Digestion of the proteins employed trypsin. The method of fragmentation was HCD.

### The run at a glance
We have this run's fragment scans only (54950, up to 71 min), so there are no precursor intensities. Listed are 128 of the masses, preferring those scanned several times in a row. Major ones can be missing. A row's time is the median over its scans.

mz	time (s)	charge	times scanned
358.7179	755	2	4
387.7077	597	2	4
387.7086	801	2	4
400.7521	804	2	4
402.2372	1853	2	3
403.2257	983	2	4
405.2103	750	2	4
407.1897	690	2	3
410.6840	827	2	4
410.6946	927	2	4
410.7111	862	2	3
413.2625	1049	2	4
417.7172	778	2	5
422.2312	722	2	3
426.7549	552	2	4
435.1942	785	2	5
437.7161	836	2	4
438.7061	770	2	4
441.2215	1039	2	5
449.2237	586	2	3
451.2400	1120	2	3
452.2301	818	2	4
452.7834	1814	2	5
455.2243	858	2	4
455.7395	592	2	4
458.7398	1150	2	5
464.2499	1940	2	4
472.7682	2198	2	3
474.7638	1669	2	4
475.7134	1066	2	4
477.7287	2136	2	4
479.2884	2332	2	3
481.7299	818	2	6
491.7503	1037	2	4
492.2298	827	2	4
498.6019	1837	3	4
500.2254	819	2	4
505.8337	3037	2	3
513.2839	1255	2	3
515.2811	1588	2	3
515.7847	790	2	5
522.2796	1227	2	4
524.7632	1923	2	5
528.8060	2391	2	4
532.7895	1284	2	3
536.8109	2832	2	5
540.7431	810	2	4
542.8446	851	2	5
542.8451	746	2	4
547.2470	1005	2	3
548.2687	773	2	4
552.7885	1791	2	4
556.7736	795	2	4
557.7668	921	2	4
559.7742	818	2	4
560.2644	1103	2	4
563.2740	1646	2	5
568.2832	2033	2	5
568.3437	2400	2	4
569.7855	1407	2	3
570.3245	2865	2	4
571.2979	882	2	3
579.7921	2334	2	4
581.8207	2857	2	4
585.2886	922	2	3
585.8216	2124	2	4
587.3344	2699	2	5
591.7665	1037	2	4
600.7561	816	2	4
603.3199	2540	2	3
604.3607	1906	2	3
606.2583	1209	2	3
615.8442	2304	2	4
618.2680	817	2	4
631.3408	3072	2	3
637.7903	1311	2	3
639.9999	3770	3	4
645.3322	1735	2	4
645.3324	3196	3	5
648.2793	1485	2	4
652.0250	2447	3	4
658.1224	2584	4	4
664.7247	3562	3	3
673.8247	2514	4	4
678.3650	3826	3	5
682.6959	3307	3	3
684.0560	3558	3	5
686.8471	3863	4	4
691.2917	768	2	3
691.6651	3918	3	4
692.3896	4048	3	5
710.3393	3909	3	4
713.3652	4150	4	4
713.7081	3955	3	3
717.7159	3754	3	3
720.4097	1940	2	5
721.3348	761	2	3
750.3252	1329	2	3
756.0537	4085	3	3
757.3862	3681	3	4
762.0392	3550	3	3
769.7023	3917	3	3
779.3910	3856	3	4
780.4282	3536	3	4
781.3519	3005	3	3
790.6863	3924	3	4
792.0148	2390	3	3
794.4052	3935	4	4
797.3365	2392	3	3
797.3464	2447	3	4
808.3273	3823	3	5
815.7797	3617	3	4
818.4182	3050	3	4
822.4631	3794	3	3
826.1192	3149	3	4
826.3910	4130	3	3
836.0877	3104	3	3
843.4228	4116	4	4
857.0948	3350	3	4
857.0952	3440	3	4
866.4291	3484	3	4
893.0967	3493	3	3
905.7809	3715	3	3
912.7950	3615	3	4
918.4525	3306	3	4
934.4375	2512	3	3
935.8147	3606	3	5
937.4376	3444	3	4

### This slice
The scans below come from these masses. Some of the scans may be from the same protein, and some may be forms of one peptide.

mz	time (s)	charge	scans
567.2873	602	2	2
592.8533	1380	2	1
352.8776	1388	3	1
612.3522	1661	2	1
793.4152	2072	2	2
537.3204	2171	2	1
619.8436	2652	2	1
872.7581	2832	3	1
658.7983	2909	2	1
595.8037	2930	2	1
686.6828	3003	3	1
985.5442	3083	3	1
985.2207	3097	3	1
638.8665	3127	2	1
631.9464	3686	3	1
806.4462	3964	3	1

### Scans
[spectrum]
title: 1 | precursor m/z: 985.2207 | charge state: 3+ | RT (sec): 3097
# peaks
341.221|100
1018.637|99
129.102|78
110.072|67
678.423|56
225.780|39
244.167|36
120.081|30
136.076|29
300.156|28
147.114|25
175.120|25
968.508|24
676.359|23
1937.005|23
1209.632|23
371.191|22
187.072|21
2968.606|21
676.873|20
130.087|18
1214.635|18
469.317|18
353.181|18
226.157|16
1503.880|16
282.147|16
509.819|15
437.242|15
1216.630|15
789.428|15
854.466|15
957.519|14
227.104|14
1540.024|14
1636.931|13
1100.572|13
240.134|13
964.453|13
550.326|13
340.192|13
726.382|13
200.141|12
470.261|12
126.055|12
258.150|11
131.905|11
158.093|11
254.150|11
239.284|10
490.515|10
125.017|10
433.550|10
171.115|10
Annotation: 147.114 is y1 +K; 244.167 is y2 +P; 341.221 is y3 +P; 171.115 is y3(2+); 469.317 is y4 +K; 1018.637 is y9; 509.819 is y9(2+); 1503.880 is y14; 187.072 is b2 +EG; 300.156 is b3 +I; 371.191 is b4 +A; 470.261 is b5 +V; 1214.635 is b11; 676.359 is b12(2+) +H; 854.466 is b16(2+); 968.508 is b18(2+) +LD; 129.102 is y1-H2O; 130.087 is y1-NH3; 226.157 is y2-H2O; 282.147 is b3-H2O; 353.181 is b4-H2O; 227.104 is int PE; 437.242 is int PPEL; 550.326 is int PPELI; 678.423 is int PPELIK; 110.072 is Imm-H; 136.076 is Imm-Y
Proposed sequence: EGIAVEKPIYNHVSGLLDPPELIKPPK, probability 99%

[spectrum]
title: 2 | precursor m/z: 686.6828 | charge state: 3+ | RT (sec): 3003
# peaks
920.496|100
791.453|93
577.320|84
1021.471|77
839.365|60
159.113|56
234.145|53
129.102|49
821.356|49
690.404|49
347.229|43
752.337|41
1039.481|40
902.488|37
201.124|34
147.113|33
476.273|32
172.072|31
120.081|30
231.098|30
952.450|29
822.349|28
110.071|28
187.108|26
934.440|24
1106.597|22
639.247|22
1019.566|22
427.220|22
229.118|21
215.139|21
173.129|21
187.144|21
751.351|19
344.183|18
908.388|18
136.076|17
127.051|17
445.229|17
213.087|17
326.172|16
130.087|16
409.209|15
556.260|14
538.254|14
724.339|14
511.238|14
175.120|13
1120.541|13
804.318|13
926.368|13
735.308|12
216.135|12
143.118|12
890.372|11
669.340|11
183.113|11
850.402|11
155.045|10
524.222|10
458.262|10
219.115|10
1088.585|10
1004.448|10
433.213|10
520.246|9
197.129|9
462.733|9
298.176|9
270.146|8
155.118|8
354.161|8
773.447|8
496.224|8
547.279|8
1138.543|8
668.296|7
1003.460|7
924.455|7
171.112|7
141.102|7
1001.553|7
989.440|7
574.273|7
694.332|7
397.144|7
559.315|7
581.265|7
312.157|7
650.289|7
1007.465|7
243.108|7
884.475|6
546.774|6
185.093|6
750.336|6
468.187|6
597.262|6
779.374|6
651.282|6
Annotation: 147.113 is y1 +K; 234.145 is y2 +S; 347.229 is y3 +L; 476.273 is y4 +E; 577.320 is y5 +T; 690.404 is y6 +L; 791.453 is y7 +T; 920.496 is y8 +E; 1019.566 is y9 +V; 1106.597 is y10 +S; 172.072 is b2 +GN; 243.108 is b3 +A; 524.222 is b6 +GSH; 639.247 is b7 +D; 752.337 is b8 +L; 839.365 is b9 +S; 952.450 is b10 +L; 1039.481 is b11 +S; 520.246 is b11(2+); 1138.543 is b12 +V; 129.102 is y1-H2O; 130.087 is y1-NH3; 216.135 is y2-H2O; 458.262 is y4-H2O; 559.315 is y5-H2O; 773.447 is y7-H2O; 902.488 is y8-H2O; 1001.553 is y9-H2O; 1088.585 is y10-H2O; 155.045 is b2-NH3; 735.308 is b8-NH3; 821.356 is b9-H2O; 934.440 is b10-H2O; 1021.471 is b11-H2O; 511.238 is b11-H2O(2+); 1120.541 is b12-H2O; 496.224 is a6; 724.339 is a8; 924.455 is a10; 159.113 is int SV-CO; 173.129 is int LS-CO; 183.113 is int LS-H2O; 187.108 is int SV; 187.144 is int TL-CO; 197.129 is int TL-H2O; 201.124 is int LS; 213.087 is int ET-H2O; 215.139 is int TL; 229.118 is int DL; 231.098 is int ET; 326.172 is int ETL-H2O; 344.183 is int ETL; 397.144 is int GSHD; 445.229 is int ETLT; 110.071 is Imm-H
Proposed sequence: GNAGSHDLSLSVETLTELSK, probability 99%

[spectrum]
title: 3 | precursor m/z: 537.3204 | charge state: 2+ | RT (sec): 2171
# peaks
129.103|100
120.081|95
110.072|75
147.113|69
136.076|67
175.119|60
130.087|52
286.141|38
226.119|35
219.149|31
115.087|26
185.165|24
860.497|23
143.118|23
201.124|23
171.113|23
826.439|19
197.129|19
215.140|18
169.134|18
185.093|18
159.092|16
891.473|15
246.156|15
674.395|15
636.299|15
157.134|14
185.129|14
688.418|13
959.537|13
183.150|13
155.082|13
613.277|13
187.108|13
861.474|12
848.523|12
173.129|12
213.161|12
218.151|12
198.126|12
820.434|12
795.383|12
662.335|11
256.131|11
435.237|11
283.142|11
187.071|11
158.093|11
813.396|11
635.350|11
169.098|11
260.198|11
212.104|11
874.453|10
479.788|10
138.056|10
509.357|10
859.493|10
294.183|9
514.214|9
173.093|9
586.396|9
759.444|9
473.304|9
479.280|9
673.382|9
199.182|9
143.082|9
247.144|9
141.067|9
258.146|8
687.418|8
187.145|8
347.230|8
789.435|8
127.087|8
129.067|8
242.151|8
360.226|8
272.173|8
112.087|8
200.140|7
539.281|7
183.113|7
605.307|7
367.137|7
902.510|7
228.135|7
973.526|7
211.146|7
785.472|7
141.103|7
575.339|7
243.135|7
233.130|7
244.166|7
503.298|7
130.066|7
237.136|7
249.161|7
Annotation: 147.113 is y1 +K; 218.151 is y2 +A; 360.226 is y4 +AA; 473.304 is y5 +L; 586.396 is y6 +I; 848.523 is y8 +YV; 226.119 is b2 +PQ; 129.103 is y1-H2O; 130.087 is y1-NH3; 200.140 is y2-H2O; 201.124 is y2-NH3; 198.126 is a2; 136.076 is Imm-Y
Proposed sequence: PQYVILAAAK, probability 99%

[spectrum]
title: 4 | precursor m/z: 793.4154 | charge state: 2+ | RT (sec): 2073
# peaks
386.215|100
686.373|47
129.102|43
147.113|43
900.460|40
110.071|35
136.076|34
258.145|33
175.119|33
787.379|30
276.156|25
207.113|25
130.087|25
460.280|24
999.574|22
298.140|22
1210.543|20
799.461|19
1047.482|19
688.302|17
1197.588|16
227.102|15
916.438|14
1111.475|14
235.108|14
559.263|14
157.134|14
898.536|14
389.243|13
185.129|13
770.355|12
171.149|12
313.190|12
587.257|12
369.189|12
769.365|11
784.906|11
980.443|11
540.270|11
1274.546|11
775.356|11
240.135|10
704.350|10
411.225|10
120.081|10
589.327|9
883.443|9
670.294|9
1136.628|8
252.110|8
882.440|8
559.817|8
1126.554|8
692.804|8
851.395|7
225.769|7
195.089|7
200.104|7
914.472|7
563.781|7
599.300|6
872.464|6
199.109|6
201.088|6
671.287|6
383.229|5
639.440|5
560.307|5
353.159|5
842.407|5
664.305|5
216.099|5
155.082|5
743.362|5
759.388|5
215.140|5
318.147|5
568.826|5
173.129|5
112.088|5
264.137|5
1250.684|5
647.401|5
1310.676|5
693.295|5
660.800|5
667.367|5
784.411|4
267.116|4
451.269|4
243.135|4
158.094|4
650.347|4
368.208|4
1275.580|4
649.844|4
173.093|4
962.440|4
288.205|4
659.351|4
Annotation: 147.113 is y1 +K; 276.156 is y2 +E; 389.243 is y3 +L; 460.280 is y4 +A; 589.327 is y5 +E; 686.373 is y6 +P; 799.461 is y7 +L; 898.536 is y8 +V; 999.574 is y9 +T; 1136.628 is y10 +H; 568.826 is y10(2+); 1250.684 is y11 +N; 235.108 is b2 +AY; 587.257 is b5 +TNH; 688.302 is b6 +T; 787.379 is b7 +V; 900.460 is b8 +L; 1126.554 is b10 +PE; 563.781 is b10(2+); 1197.588 is b11 +A; 599.300 is b11(2+); 1310.676 is b12 +L; 129.102 is y1-H2O; 130.087 is y1-NH3; 258.145 is y2-H2O; 559.817 is y10-H2O(2+); 560.307 is y10-NH3(2+); 667.367 is y12-H2O(2+); 318.147 is b3-H2O; 670.294 is b6-H2O; 671.287 is b6-NH3; 769.365 is b7-H2O; 770.355 is b7-NH3; 882.440 is b8-H2O; 883.443 is b8-NH3; 207.113 is a2; 559.263 is a5; 872.464 is a8; 784.411 is parent-H2O(2+); 784.906 is parent-NH3(2+); 157.134 is int AL-CO; 173.093 is int EA-CO; 185.129 is int AL; 199.109 is int PE-CO; 201.088 is int EA; 215.140 is int LE-CO; 216.099 is int TN; 227.102 is int PE; 243.135 is int LE; 252.110 is int NH; 298.140 is int PEA; 353.159 is int TNH; 411.225 is int LPEA; 451.269 is int HTVL; 540.270 is int PEALE; 110.071 is Imm-H; 136.076 is Imm-Y
Proposed sequence: AYTNHTVLPEALEK, probability 99%

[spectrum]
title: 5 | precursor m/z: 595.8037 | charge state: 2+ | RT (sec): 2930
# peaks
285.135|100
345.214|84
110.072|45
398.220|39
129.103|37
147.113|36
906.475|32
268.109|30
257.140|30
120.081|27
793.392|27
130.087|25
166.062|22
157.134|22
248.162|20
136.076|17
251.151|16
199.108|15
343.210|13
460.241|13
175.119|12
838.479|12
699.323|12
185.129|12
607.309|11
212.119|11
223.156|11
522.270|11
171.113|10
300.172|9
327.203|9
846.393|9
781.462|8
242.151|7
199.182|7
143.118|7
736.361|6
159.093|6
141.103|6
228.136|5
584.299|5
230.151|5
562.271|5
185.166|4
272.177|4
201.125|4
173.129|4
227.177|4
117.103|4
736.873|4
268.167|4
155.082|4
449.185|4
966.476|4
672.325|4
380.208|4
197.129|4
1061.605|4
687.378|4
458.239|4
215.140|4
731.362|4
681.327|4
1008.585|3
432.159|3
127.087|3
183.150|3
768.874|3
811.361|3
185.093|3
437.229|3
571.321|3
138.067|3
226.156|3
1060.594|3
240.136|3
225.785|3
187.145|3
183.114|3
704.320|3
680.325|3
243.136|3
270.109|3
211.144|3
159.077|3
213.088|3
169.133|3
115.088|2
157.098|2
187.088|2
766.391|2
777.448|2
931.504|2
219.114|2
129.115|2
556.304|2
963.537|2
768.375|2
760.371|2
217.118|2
Annotation: 147.113 is y1 +K; 248.162 is y2 +T; 345.214 is y3 +P; 460.241 is y4 +D; 607.309 is y5 +F; 793.392 is y6 +W; 906.475 is y7 +L; 522.270 is y8(2+) +H; 285.135 is b2 +FH; 398.220 is b3 +L; 584.299 is b4 +W; 731.362 is b5 +F; 846.393 is b6 +D; 129.103 is y1-H2O; 130.087 is y1-NH3; 230.151 is y2-H2O; 327.203 is y3-H2O; 380.208 is b3-H2O; 257.140 is a2; 556.304 is a4; 171.113 is int PT-CO; 185.093 is int DP-CO; 199.108 is int PT; 213.088 is int DP; 223.156 is int HL-CO; 251.151 is int HL; 272.177 is int LW-CO; 300.172 is int LW; 437.229 is int HLW; 449.185 is int WFD; 562.271 is int LWFD; 110.072 is Imm-H; 120.081 is Imm-F; 159.093 is Imm-W
Proposed sequence: FHLWFDPTK, probability 99%

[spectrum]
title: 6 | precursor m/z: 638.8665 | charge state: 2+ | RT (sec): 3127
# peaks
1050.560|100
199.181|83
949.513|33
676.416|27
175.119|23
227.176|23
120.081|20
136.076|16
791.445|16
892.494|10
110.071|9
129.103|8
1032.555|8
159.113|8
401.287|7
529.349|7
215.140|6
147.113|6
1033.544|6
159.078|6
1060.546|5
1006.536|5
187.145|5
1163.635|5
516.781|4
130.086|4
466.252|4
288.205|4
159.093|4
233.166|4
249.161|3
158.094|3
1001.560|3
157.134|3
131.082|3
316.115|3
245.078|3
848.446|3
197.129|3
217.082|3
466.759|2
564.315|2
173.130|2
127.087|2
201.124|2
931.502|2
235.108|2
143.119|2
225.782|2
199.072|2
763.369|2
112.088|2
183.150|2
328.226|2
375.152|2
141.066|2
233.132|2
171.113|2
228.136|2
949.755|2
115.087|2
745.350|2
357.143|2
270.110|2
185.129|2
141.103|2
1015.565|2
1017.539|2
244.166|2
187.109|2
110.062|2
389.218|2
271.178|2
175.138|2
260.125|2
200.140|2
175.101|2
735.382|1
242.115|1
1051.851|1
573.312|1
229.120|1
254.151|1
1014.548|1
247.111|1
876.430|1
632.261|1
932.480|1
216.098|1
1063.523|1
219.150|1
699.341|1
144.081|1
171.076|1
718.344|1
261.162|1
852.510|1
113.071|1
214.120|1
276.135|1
Annotation: 175.119 is y1 +R; 288.205 is y2 +L; 401.287 is y3 +L; 529.349 is y4 +Q; 676.416 is y5 +F; 791.445 is y6 +D; 892.494 is y7 +T; 949.513 is y8 +G; 1050.560 is y9 +T; 1163.635 is y10 +I; 227.176 is b2 +LI; 328.226 is b3 +T; 158.094 is y1-NH3; 271.178 is y2-NH3; 931.502 is y8-H2O; 932.480 is y8-NH3; 466.252 is y8-H2O(2+); 1032.555 is y9-H2O; 1033.544 is y9-NH3; 516.781 is y9-H2O(2+); 573.312 is y10-H2O(2+); 199.181 is a2; 131.082 is int TG-CO; 141.066 is int TG-H2O; 159.078 is int TG; 187.145 is int IT-CO; 197.129 is int IT-H2O; 199.072 is int TD-H2O; 215.140 is int IT; 217.082 is int TD; 242.115 is int TGT-H2O; 260.125 is int TGT; 276.135 is int FQ; 375.152 is int TGTD; 389.218 is int FQL; 112.088 is Imm-R-NH3; 120.081 is Imm-F
Proposed sequence: LITGTDFQLLR, probability 99%

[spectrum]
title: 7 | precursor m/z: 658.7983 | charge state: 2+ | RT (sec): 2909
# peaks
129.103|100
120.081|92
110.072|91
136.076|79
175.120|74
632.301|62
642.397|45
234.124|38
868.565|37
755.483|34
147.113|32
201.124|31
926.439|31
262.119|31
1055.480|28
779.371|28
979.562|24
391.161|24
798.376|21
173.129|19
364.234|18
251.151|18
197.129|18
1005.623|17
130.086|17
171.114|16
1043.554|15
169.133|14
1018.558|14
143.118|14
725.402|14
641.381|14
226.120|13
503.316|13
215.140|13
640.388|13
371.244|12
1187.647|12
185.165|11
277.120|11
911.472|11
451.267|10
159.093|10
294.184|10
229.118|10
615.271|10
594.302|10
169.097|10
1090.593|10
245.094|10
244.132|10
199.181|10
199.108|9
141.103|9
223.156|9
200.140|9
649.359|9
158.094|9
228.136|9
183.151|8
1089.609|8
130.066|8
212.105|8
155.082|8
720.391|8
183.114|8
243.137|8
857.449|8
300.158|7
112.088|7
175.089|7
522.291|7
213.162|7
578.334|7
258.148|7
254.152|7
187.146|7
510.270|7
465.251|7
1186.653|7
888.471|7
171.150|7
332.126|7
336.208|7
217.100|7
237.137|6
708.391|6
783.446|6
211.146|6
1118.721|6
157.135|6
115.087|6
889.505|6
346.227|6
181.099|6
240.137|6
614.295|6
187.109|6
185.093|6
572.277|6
Annotation: 175.120 is y1 +R; 632.301 is y6; 779.371 is y7 +F; 926.439 is y8 +F; 1055.480 is y9 +E; 262.119 is b2 +NF; 391.161 is b3 +E; 158.094 is y1-NH3; 614.295 is y6-H2O; 615.271 is y6-NH3; 245.094 is b2-NH3; 234.124 is a2; 112.088 is Imm-R-NH3; 120.081 is Imm-F
Proposed sequence: NFEFFPGTSDR, probability 99%

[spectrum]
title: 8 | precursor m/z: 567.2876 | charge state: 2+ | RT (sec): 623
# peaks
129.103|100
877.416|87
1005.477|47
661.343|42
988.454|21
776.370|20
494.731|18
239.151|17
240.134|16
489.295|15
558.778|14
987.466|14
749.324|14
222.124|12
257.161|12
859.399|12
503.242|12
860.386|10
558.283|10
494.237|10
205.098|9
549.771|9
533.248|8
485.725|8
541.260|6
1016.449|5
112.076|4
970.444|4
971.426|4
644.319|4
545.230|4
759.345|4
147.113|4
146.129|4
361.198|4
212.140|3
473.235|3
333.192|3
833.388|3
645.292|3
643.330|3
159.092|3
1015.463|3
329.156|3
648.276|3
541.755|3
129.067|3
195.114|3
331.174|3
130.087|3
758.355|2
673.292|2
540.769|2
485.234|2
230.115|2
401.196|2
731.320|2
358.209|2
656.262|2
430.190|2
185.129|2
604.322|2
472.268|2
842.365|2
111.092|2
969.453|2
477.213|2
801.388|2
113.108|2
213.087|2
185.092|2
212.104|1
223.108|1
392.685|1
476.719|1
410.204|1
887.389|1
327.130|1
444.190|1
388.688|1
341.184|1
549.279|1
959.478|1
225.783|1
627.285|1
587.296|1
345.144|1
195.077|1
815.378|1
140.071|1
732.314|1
Annotation: 147.113 is y1 +K; 333.192 is y2 +W; 489.295 is y3 +R; 604.322 is y4 +D; 661.343 is y5 +G; 331.174 is y5(2+); 776.370 is y6 +D; 388.688 is y6(2+); 877.416 is y7 +T; 1005.477 is y8 +Q; 503.242 is y8(2+); 257.161 is b2 +KQ; 358.209 is b3 +T; 473.235 is b4 +D; 801.388 is b7 +GDR; 401.196 is b7(2+); 987.466 is b8 +W; 494.237 is b8(2+); 129.103 is y1-H2O; 130.087 is y1-NH3; 472.268 is y3-NH3; 587.296 is y4-NH3; 643.330 is y5-H2O; 644.319 is y5-NH3; 758.355 is y6-H2O; 759.345 is y6-NH3; 859.399 is y7-H2O; 860.386 is y7-NH3; 988.454 is y8-NH3; 494.731 is y8-NH3(2+); 239.151 is b2-H2O; 240.134 is b2-NH3; 341.184 is b3-NH3; 392.685 is b7-NH3(2+); 969.453 is b8-H2O; 970.444 is b8-NH3; 485.234 is b8-H2O(2+); 485.725 is b8-NH3(2+); 959.478 is a8; 558.283 is parent-H2O(2+); 558.778 is parent-NH3(2+); 212.104 is int QT-H2O; 230.115 is int QT; 327.130 is int QTD-H2O; 329.156 is int GDR; 345.144 is int QTD; 159.092 is Imm-W
Proposed sequence: KQTDGDRWK, probability 99%

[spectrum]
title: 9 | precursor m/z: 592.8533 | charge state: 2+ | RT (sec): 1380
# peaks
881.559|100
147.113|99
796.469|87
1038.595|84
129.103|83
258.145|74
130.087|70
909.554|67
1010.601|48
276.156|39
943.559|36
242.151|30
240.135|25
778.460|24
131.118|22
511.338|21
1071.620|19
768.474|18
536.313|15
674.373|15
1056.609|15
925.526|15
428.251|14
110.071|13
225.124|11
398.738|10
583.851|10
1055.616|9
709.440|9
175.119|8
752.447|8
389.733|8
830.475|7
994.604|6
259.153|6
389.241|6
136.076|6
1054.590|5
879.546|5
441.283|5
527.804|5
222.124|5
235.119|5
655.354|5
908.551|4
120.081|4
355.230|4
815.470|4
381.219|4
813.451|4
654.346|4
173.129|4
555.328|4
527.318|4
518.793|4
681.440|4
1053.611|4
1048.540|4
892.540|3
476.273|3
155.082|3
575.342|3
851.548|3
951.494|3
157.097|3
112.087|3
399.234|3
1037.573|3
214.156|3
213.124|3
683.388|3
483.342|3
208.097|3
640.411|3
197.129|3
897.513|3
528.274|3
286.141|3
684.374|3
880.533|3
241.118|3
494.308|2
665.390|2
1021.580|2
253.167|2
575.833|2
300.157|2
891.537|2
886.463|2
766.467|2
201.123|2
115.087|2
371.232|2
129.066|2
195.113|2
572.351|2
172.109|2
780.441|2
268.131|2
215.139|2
Annotation: 147.113 is y1 +K; 276.156 is y2 +E; 389.241 is y3 +I; 476.273 is y4 +S; 674.373 is y6 +PT; 830.475 is y7 +R; 943.559 is y8 +L; 1071.620 is y9 +Q; 536.313 is y9(2+); 242.151 is b2 +IQ; 511.338 is b4 +LR; 709.440 is b6 +PT; 796.469 is b7 +S; 398.738 is b7(2+); 909.554 is b8 +I; 1038.595 is b9 +E; 129.103 is y1-H2O; 130.087 is y1-NH3; 258.145 is y2-H2O; 371.232 is y3-H2O; 813.451 is y7-NH3; 1053.611 is y9-H2O; 1054.590 is y9-NH3; 527.804 is y9-NH3(2+); 225.124 is b2-NH3; 494.308 is b4-NH3; 778.460 is b7-H2O; 389.733 is b7-H2O(2+); 891.537 is b8-H2O; 214.156 is a2; 483.342 is a4; 681.440 is a6; 768.474 is a7; 881.559 is a8; 1010.601 is a9; 583.851 is parent-H2O(2+); 173.129 is int SI-CO; 201.123 is int SI; 268.131 is int PTS-H2O; 286.141 is int PTS; 112.087 is Imm-R-NH3
Proposed sequence: IQLRPTSIEK, probability 99%

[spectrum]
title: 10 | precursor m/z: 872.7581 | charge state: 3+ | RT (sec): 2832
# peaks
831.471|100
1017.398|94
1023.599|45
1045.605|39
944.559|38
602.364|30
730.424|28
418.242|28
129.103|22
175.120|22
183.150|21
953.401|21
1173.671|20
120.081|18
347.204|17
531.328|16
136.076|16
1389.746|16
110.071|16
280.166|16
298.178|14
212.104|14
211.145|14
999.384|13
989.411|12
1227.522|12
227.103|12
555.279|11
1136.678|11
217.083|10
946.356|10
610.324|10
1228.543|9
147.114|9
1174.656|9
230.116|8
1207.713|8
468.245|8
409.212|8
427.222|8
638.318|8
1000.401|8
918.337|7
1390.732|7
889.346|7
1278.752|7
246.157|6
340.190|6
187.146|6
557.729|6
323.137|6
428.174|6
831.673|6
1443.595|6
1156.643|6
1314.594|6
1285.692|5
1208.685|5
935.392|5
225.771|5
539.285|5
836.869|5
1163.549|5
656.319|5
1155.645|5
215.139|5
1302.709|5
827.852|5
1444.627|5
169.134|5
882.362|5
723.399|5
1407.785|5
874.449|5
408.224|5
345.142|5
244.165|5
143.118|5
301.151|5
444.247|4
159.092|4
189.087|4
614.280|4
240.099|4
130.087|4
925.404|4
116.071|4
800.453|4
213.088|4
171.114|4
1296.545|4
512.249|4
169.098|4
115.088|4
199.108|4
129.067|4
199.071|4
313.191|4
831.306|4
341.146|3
Annotation: 175.120 is y1 +R; 246.157 is y2 +A; 347.204 is y3 +T; 418.242 is y4 +A; 531.328 is y5 +L; 602.364 is y6 +A; 730.424 is y7 +Q; 831.471 is y8 +T; 944.559 is y9 +I; 1045.605 is y10 +T; 1173.671 is y11 +Q; 1302.709 is y12 +E; 1389.746 is y13 +S; 800.453 is y15(2+) +PL; 512.249 is b5; 889.346 is b8 +M(ox)DD; 946.356 is b9 +G; 1017.398 is b10 +A; 557.729 is b11(2+) +P; 1227.522 is b12 +L; 614.280 is b12(2+); 1443.595 is b14 +SE; 836.869 is b16(2+) +QT; 1155.645 is y11-H2O; 1156.643 is y11-NH3; 1285.692 is y12-NH3; 1163.549 is y22-NH3(2+); 169.098 is b2-H2O; 882.362 is b9-CH4SO; 953.401 is b10-CH4SO; 999.384 is b10-H2O; 1296.545 is b13-H2O; 827.852 is b16-H2O(2+); 989.411 is a10; 129.067 is int GA; 183.150 is int PL-CO; 187.146 is int TI-CO; 189.087 is int SE-CO; 199.071 is int SE-H2O; 211.145 is int PL; 212.104 is int QT-H2O; 215.139 is int TI; 217.083 is int SE; 230.116 is int QT; 280.166 is int PLS-H2O; 298.178 is int PLS; 301.151 is int TQA; 313.191 is int QAL; 341.146 is int DGAP; 345.142 is int SEQ; 427.222 is int PLSE; 444.247 is int QTIT; 555.279 is int PLSEQ; 110.071 is Imm-H
Proposed sequence: VSSHTM(ox)DDGAPLSEQTITQALATAR, probability 99%

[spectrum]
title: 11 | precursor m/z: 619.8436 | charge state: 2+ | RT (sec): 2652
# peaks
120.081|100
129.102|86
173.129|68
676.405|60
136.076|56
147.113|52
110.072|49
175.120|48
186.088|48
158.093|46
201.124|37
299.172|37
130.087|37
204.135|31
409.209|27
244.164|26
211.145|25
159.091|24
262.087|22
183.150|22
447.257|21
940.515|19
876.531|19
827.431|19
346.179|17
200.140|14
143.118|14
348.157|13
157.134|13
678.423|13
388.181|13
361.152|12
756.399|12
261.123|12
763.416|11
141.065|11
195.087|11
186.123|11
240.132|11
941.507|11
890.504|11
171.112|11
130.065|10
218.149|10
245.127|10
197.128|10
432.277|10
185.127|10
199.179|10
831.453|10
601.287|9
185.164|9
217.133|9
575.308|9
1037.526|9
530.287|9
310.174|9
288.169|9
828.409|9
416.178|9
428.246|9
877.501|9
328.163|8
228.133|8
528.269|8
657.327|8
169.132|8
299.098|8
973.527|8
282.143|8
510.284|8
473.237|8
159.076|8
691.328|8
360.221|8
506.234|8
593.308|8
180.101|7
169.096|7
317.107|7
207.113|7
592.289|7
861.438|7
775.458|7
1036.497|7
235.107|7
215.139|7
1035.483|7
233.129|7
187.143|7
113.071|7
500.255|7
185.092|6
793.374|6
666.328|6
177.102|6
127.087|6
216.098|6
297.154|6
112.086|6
Annotation: 147.113 is y1 +K; 310.174 is y2 +Y; 510.284 is y4 +SI; 657.327 is y5 +M(ox); 756.399 is y6 +V; 827.431 is y7 +A; 940.515 is y8 +L; 186.088 is b2 +NA; 299.172 is b3 +I; 129.102 is y1-H2O; 130.087 is y1-NH3; 282.143 is b3-NH3; 158.093 is a2; 348.157 is int M(ox)SI; 136.076 is Imm-Y
Proposed sequence: NAILAVM(ox)SIYK, probability 99%

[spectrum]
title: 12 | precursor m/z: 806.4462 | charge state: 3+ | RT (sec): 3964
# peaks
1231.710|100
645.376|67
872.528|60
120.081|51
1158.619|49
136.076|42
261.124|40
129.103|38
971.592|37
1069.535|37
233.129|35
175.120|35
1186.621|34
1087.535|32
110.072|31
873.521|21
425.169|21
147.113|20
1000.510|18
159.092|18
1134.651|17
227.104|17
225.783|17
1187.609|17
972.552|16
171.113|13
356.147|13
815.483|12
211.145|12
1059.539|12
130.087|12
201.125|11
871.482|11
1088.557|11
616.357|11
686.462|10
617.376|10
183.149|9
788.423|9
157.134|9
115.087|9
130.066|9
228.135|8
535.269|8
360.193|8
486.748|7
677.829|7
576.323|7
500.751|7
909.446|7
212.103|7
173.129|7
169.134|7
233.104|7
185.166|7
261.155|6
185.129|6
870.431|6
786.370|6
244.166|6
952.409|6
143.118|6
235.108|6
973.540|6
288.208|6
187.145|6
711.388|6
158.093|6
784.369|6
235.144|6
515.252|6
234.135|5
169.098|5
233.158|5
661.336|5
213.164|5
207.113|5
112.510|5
Annotation: 175.120 is y1 +R; 288.208 is y2 +L; 686.462 is y6; 815.483 is y7 +E; 872.528 is y8 +G; 971.592 is y9 +V; 1134.651 is y10 +Y; 1231.710 is y11 +P; 616.357 is y11(2+); 645.376 is b5; 871.482 is b7 +PE; 1000.510 is b8 +E; 500.751 is b8(2+); 1087.535 is b9 +S; 1186.621 is b10 +V; 158.093 is y1-NH3; 120.081 is b2-NH3(2+); 515.252 is b4-NH3; 1069.535 is b9-H2O; 535.269 is b9-H2O(2+); 617.376 is a5; 1158.619 is a10; 157.134 is int AL-CO; 183.149 is int IP-CO; 185.129 is int AL; 211.145 is int IP; 227.104 is int PE; 233.129 is int PY-CO; 261.124 is int PY; 356.147 is int PEE; 360.193 is int VPY; 136.076 is Imm-Y
Proposed sequence: VREFIPEESVPYVGEALTILR, probability 90%

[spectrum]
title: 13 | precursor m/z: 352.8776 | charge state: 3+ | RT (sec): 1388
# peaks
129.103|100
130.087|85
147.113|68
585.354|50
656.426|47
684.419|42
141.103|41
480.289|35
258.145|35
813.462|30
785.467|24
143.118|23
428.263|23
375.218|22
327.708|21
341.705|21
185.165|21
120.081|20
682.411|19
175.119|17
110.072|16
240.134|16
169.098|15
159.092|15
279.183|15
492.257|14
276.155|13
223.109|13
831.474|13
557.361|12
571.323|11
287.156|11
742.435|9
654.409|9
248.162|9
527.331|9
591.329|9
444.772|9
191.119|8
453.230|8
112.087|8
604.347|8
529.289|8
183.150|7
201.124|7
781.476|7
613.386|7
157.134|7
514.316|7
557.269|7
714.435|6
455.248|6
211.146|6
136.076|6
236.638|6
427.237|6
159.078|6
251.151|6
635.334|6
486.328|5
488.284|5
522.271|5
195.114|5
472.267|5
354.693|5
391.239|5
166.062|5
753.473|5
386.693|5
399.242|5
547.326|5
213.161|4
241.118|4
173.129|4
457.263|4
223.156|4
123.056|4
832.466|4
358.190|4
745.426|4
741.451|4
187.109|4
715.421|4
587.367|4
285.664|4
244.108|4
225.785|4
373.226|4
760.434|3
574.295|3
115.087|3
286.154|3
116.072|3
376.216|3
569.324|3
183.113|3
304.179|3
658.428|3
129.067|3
Annotation: 147.113 is y1 +K; 276.155 is y2 +E; 375.218 is y3 +V; 585.354 is y5 +PL; 741.451 is y6 +R; 444.772 is y7(2+) +F; 480.289 is y8(2+) +A; 169.098 is b2 +PA; 472.267 is b4 +FR; 236.638 is b4(2+); 569.324 is b5 +P; 682.411 is b6 +L; 341.705 is b6(2+); 781.476 is b7 +V; 391.239 is b7(2+); 129.103 is y1-H2O; 130.087 is y1-NH3; 258.145 is y2-H2O; 455.248 is b4-NH3; 141.103 is a2; 654.409 is a6; 753.473 is a7; 514.316 is int FRPL; 112.087 is Imm-R-NH3; 120.081 is Imm-F
Proposed sequence: PAFRPLVEK, probability 99%

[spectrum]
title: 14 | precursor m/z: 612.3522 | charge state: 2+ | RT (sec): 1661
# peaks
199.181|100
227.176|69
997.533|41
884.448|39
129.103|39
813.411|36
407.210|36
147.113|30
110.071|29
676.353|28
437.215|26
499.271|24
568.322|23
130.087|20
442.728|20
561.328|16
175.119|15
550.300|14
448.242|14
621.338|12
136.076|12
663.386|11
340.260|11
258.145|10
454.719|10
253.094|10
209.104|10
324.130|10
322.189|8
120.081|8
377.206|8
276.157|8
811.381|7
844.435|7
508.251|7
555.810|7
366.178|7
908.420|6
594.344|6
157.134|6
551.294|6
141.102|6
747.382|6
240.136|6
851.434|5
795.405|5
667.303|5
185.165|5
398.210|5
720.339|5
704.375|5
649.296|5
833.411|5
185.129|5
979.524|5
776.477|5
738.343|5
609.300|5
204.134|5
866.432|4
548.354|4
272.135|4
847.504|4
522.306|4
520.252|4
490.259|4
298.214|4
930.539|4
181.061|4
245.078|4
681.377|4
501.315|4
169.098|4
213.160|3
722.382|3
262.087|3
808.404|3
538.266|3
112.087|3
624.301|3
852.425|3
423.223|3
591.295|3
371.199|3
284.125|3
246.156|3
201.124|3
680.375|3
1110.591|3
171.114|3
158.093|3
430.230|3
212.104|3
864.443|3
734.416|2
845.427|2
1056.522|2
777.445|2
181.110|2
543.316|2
Annotation: 147.113 is y1 +K; 276.157 is y2 +E; 377.206 is y3 +T; 448.242 is y4 +A; 561.328 is y5 +I; 676.353 is y6 +D; 813.411 is y7 +H; 407.210 is y7(2+); 884.448 is y8 +A; 442.728 is y8(2+); 997.533 is y9 +L; 499.271 is y9(2+); 555.810 is y10(2+) +I; 227.176 is b2 +LI; 340.260 is b3 +L; 548.354 is b5 +AH; 663.386 is b6 +D; 847.504 is b8 +IA; 129.103 is y1-H2O; 130.087 is y1-NH3; 258.145 is y2-H2O; 430.230 is y4-H2O; 543.316 is y5-H2O; 795.405 is y7-H2O; 866.432 is y8-H2O; 979.524 is y9-H2O; 490.259 is y9-H2O(2+); 930.539 is b9-H2O; 199.181 is a2; 157.134 is int LA-CO; 181.110 is int AH-CO; 185.129 is int LA; 209.104 is int AH; 253.094 is int HD; 298.214 is int ILA; 322.189 is int LAH; 324.130 is int AHD; 366.178 is int HDI; 437.215 is int LAHD; 110.071 is Imm-H
Proposed sequence: LILAHDIATEK, probability 99%

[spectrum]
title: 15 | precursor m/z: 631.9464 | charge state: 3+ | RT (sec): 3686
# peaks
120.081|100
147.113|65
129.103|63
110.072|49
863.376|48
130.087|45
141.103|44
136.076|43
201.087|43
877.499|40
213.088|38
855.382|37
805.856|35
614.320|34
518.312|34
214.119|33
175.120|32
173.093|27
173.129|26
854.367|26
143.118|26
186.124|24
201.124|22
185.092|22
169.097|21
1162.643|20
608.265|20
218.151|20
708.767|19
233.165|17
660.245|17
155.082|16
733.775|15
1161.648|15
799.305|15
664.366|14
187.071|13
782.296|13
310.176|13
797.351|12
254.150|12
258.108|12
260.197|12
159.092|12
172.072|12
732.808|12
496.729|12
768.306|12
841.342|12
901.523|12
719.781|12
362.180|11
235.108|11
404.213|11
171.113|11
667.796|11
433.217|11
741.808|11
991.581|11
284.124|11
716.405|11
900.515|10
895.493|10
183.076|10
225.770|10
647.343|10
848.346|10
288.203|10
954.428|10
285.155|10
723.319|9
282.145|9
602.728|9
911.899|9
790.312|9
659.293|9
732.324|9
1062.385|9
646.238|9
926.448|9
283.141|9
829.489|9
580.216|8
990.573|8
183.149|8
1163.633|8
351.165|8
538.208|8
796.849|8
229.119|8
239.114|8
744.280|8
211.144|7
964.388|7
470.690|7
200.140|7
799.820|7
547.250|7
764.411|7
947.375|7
Annotation: 147.113 is y1 +K; 260.197 is y2 +I; 664.366 is y5 +QEF; 926.448 is y7 +FD; 667.796 is y11(2+); 732.324 is y12(2+) +E; 805.856 is y13(2+) +F; 863.376 is y14(2+) +D; 911.899 is y15(2+) +P; 608.265 is y15(3+); 169.097 is b2 +AP; 284.124 is b3 +D; 129.103 is y1-H2O; 130.087 is y1-NH3; 647.343 is y5-NH3; 659.293 is y11-NH3(2+); 723.319 is y12-H2O(2+); 796.849 is y13-H2O(2+); 797.351 is y13-NH3(2+); 854.367 is y14-H2O(2+); 141.103 is a2; 120.081 is Imm-F
Proposed sequence: APDFEAEAVFDQEFIK + a potassium ion in place of a proton (+37.956 Da) (site open), probability 90%

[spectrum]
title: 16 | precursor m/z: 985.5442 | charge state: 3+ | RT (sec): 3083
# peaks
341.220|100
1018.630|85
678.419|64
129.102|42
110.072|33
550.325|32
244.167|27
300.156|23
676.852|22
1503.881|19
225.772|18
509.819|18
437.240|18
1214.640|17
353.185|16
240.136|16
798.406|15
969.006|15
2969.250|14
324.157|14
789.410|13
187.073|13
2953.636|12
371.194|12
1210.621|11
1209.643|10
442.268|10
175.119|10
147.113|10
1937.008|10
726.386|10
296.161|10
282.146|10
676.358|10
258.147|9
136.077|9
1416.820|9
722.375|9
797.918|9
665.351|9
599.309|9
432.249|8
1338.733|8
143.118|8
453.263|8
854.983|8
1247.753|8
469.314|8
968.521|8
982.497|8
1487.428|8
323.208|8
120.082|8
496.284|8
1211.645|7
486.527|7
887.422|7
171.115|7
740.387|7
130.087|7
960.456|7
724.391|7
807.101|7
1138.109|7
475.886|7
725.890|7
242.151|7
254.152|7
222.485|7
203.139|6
Compared with scan 1, this peptide measures about 0.97 Da heavier. The peaks in common include that scan's y1, y2, y3, y3(2+), y4, y9, y9(2+) and y14. Shifted by that mass, divided by the ion's charge: scan 1's b12(2+) to 676.852, b18(2+) to 969.006.
Annotation: 147.113 is y1 +K; 244.167 is y2 +P; 341.220 is y3 +P; 171.115 is y3(2+); 469.314 is y4 +K; 1018.630 is y9; 509.819 is y9(2+); 1503.881 is y14; 187.073 is b2 +EG; 300.156 is b3 +I; 371.194 is b4 +A; 599.309 is b6 +VE; 676.852 is b12(2+); 726.386 is b13(2+) +V; 798.406 is b15(2+) +SG; 1937.008 is b18 +LLD; 969.006 is b18(2+); 129.102 is y1-H2O; 130.087 is y1-NH3; 323.208 is y3-H2O; 282.146 is b3-H2O; 353.185 is b4-H2O; 789.410 is b15-H2O(2+); 240.136 is int EK-H2O; 242.151 is int GIA; 258.147 is int EK; 324.157 is int PPE; 437.240 is int PPEL; 550.325 is int PPELI; 678.419 is int PPELIK; 110.072 is Imm-H; 136.077 is Imm-Y
Proposed sequence: EGIAVEKPIYN(deam)HVSGLLDPPELIKPPK, probability 65%; EGIAVEKPIYNHVSGLLDPPELIKPPK as its M+1 isotope, probability 10%

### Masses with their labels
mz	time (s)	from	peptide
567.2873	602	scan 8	KQTDGDRWK
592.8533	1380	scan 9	IQLRPTSIEK
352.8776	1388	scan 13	PAFRPLVEK
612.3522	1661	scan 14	LILAHDIATEK
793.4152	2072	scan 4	AYTNHTVLPEALEK
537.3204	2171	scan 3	PQYVILAAAK
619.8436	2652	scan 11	NAILAVM(ox)SIYK
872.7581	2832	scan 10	VSSHTM(ox)DDGAPLSEQTITQALATAR
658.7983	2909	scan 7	NFEFFPGTSDR
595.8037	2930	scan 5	FHLWFDPTK
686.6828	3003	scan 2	GNAGSHDLSLSVETLTELSK
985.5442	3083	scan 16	EGIAVEKPIYN(deam)HVSGLLDPPELIKPPK (uncertain)
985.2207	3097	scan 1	EGIAVEKPIYNHVSGLLDPPELIKPPK
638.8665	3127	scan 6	LITGTDFQLLR
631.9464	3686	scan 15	APDFEAEAVFDQEFIK and a potassium ion in place of a proton (+37.956 Da), position not fixed by the fragments
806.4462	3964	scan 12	VREFIPEESVPYVGEALTILR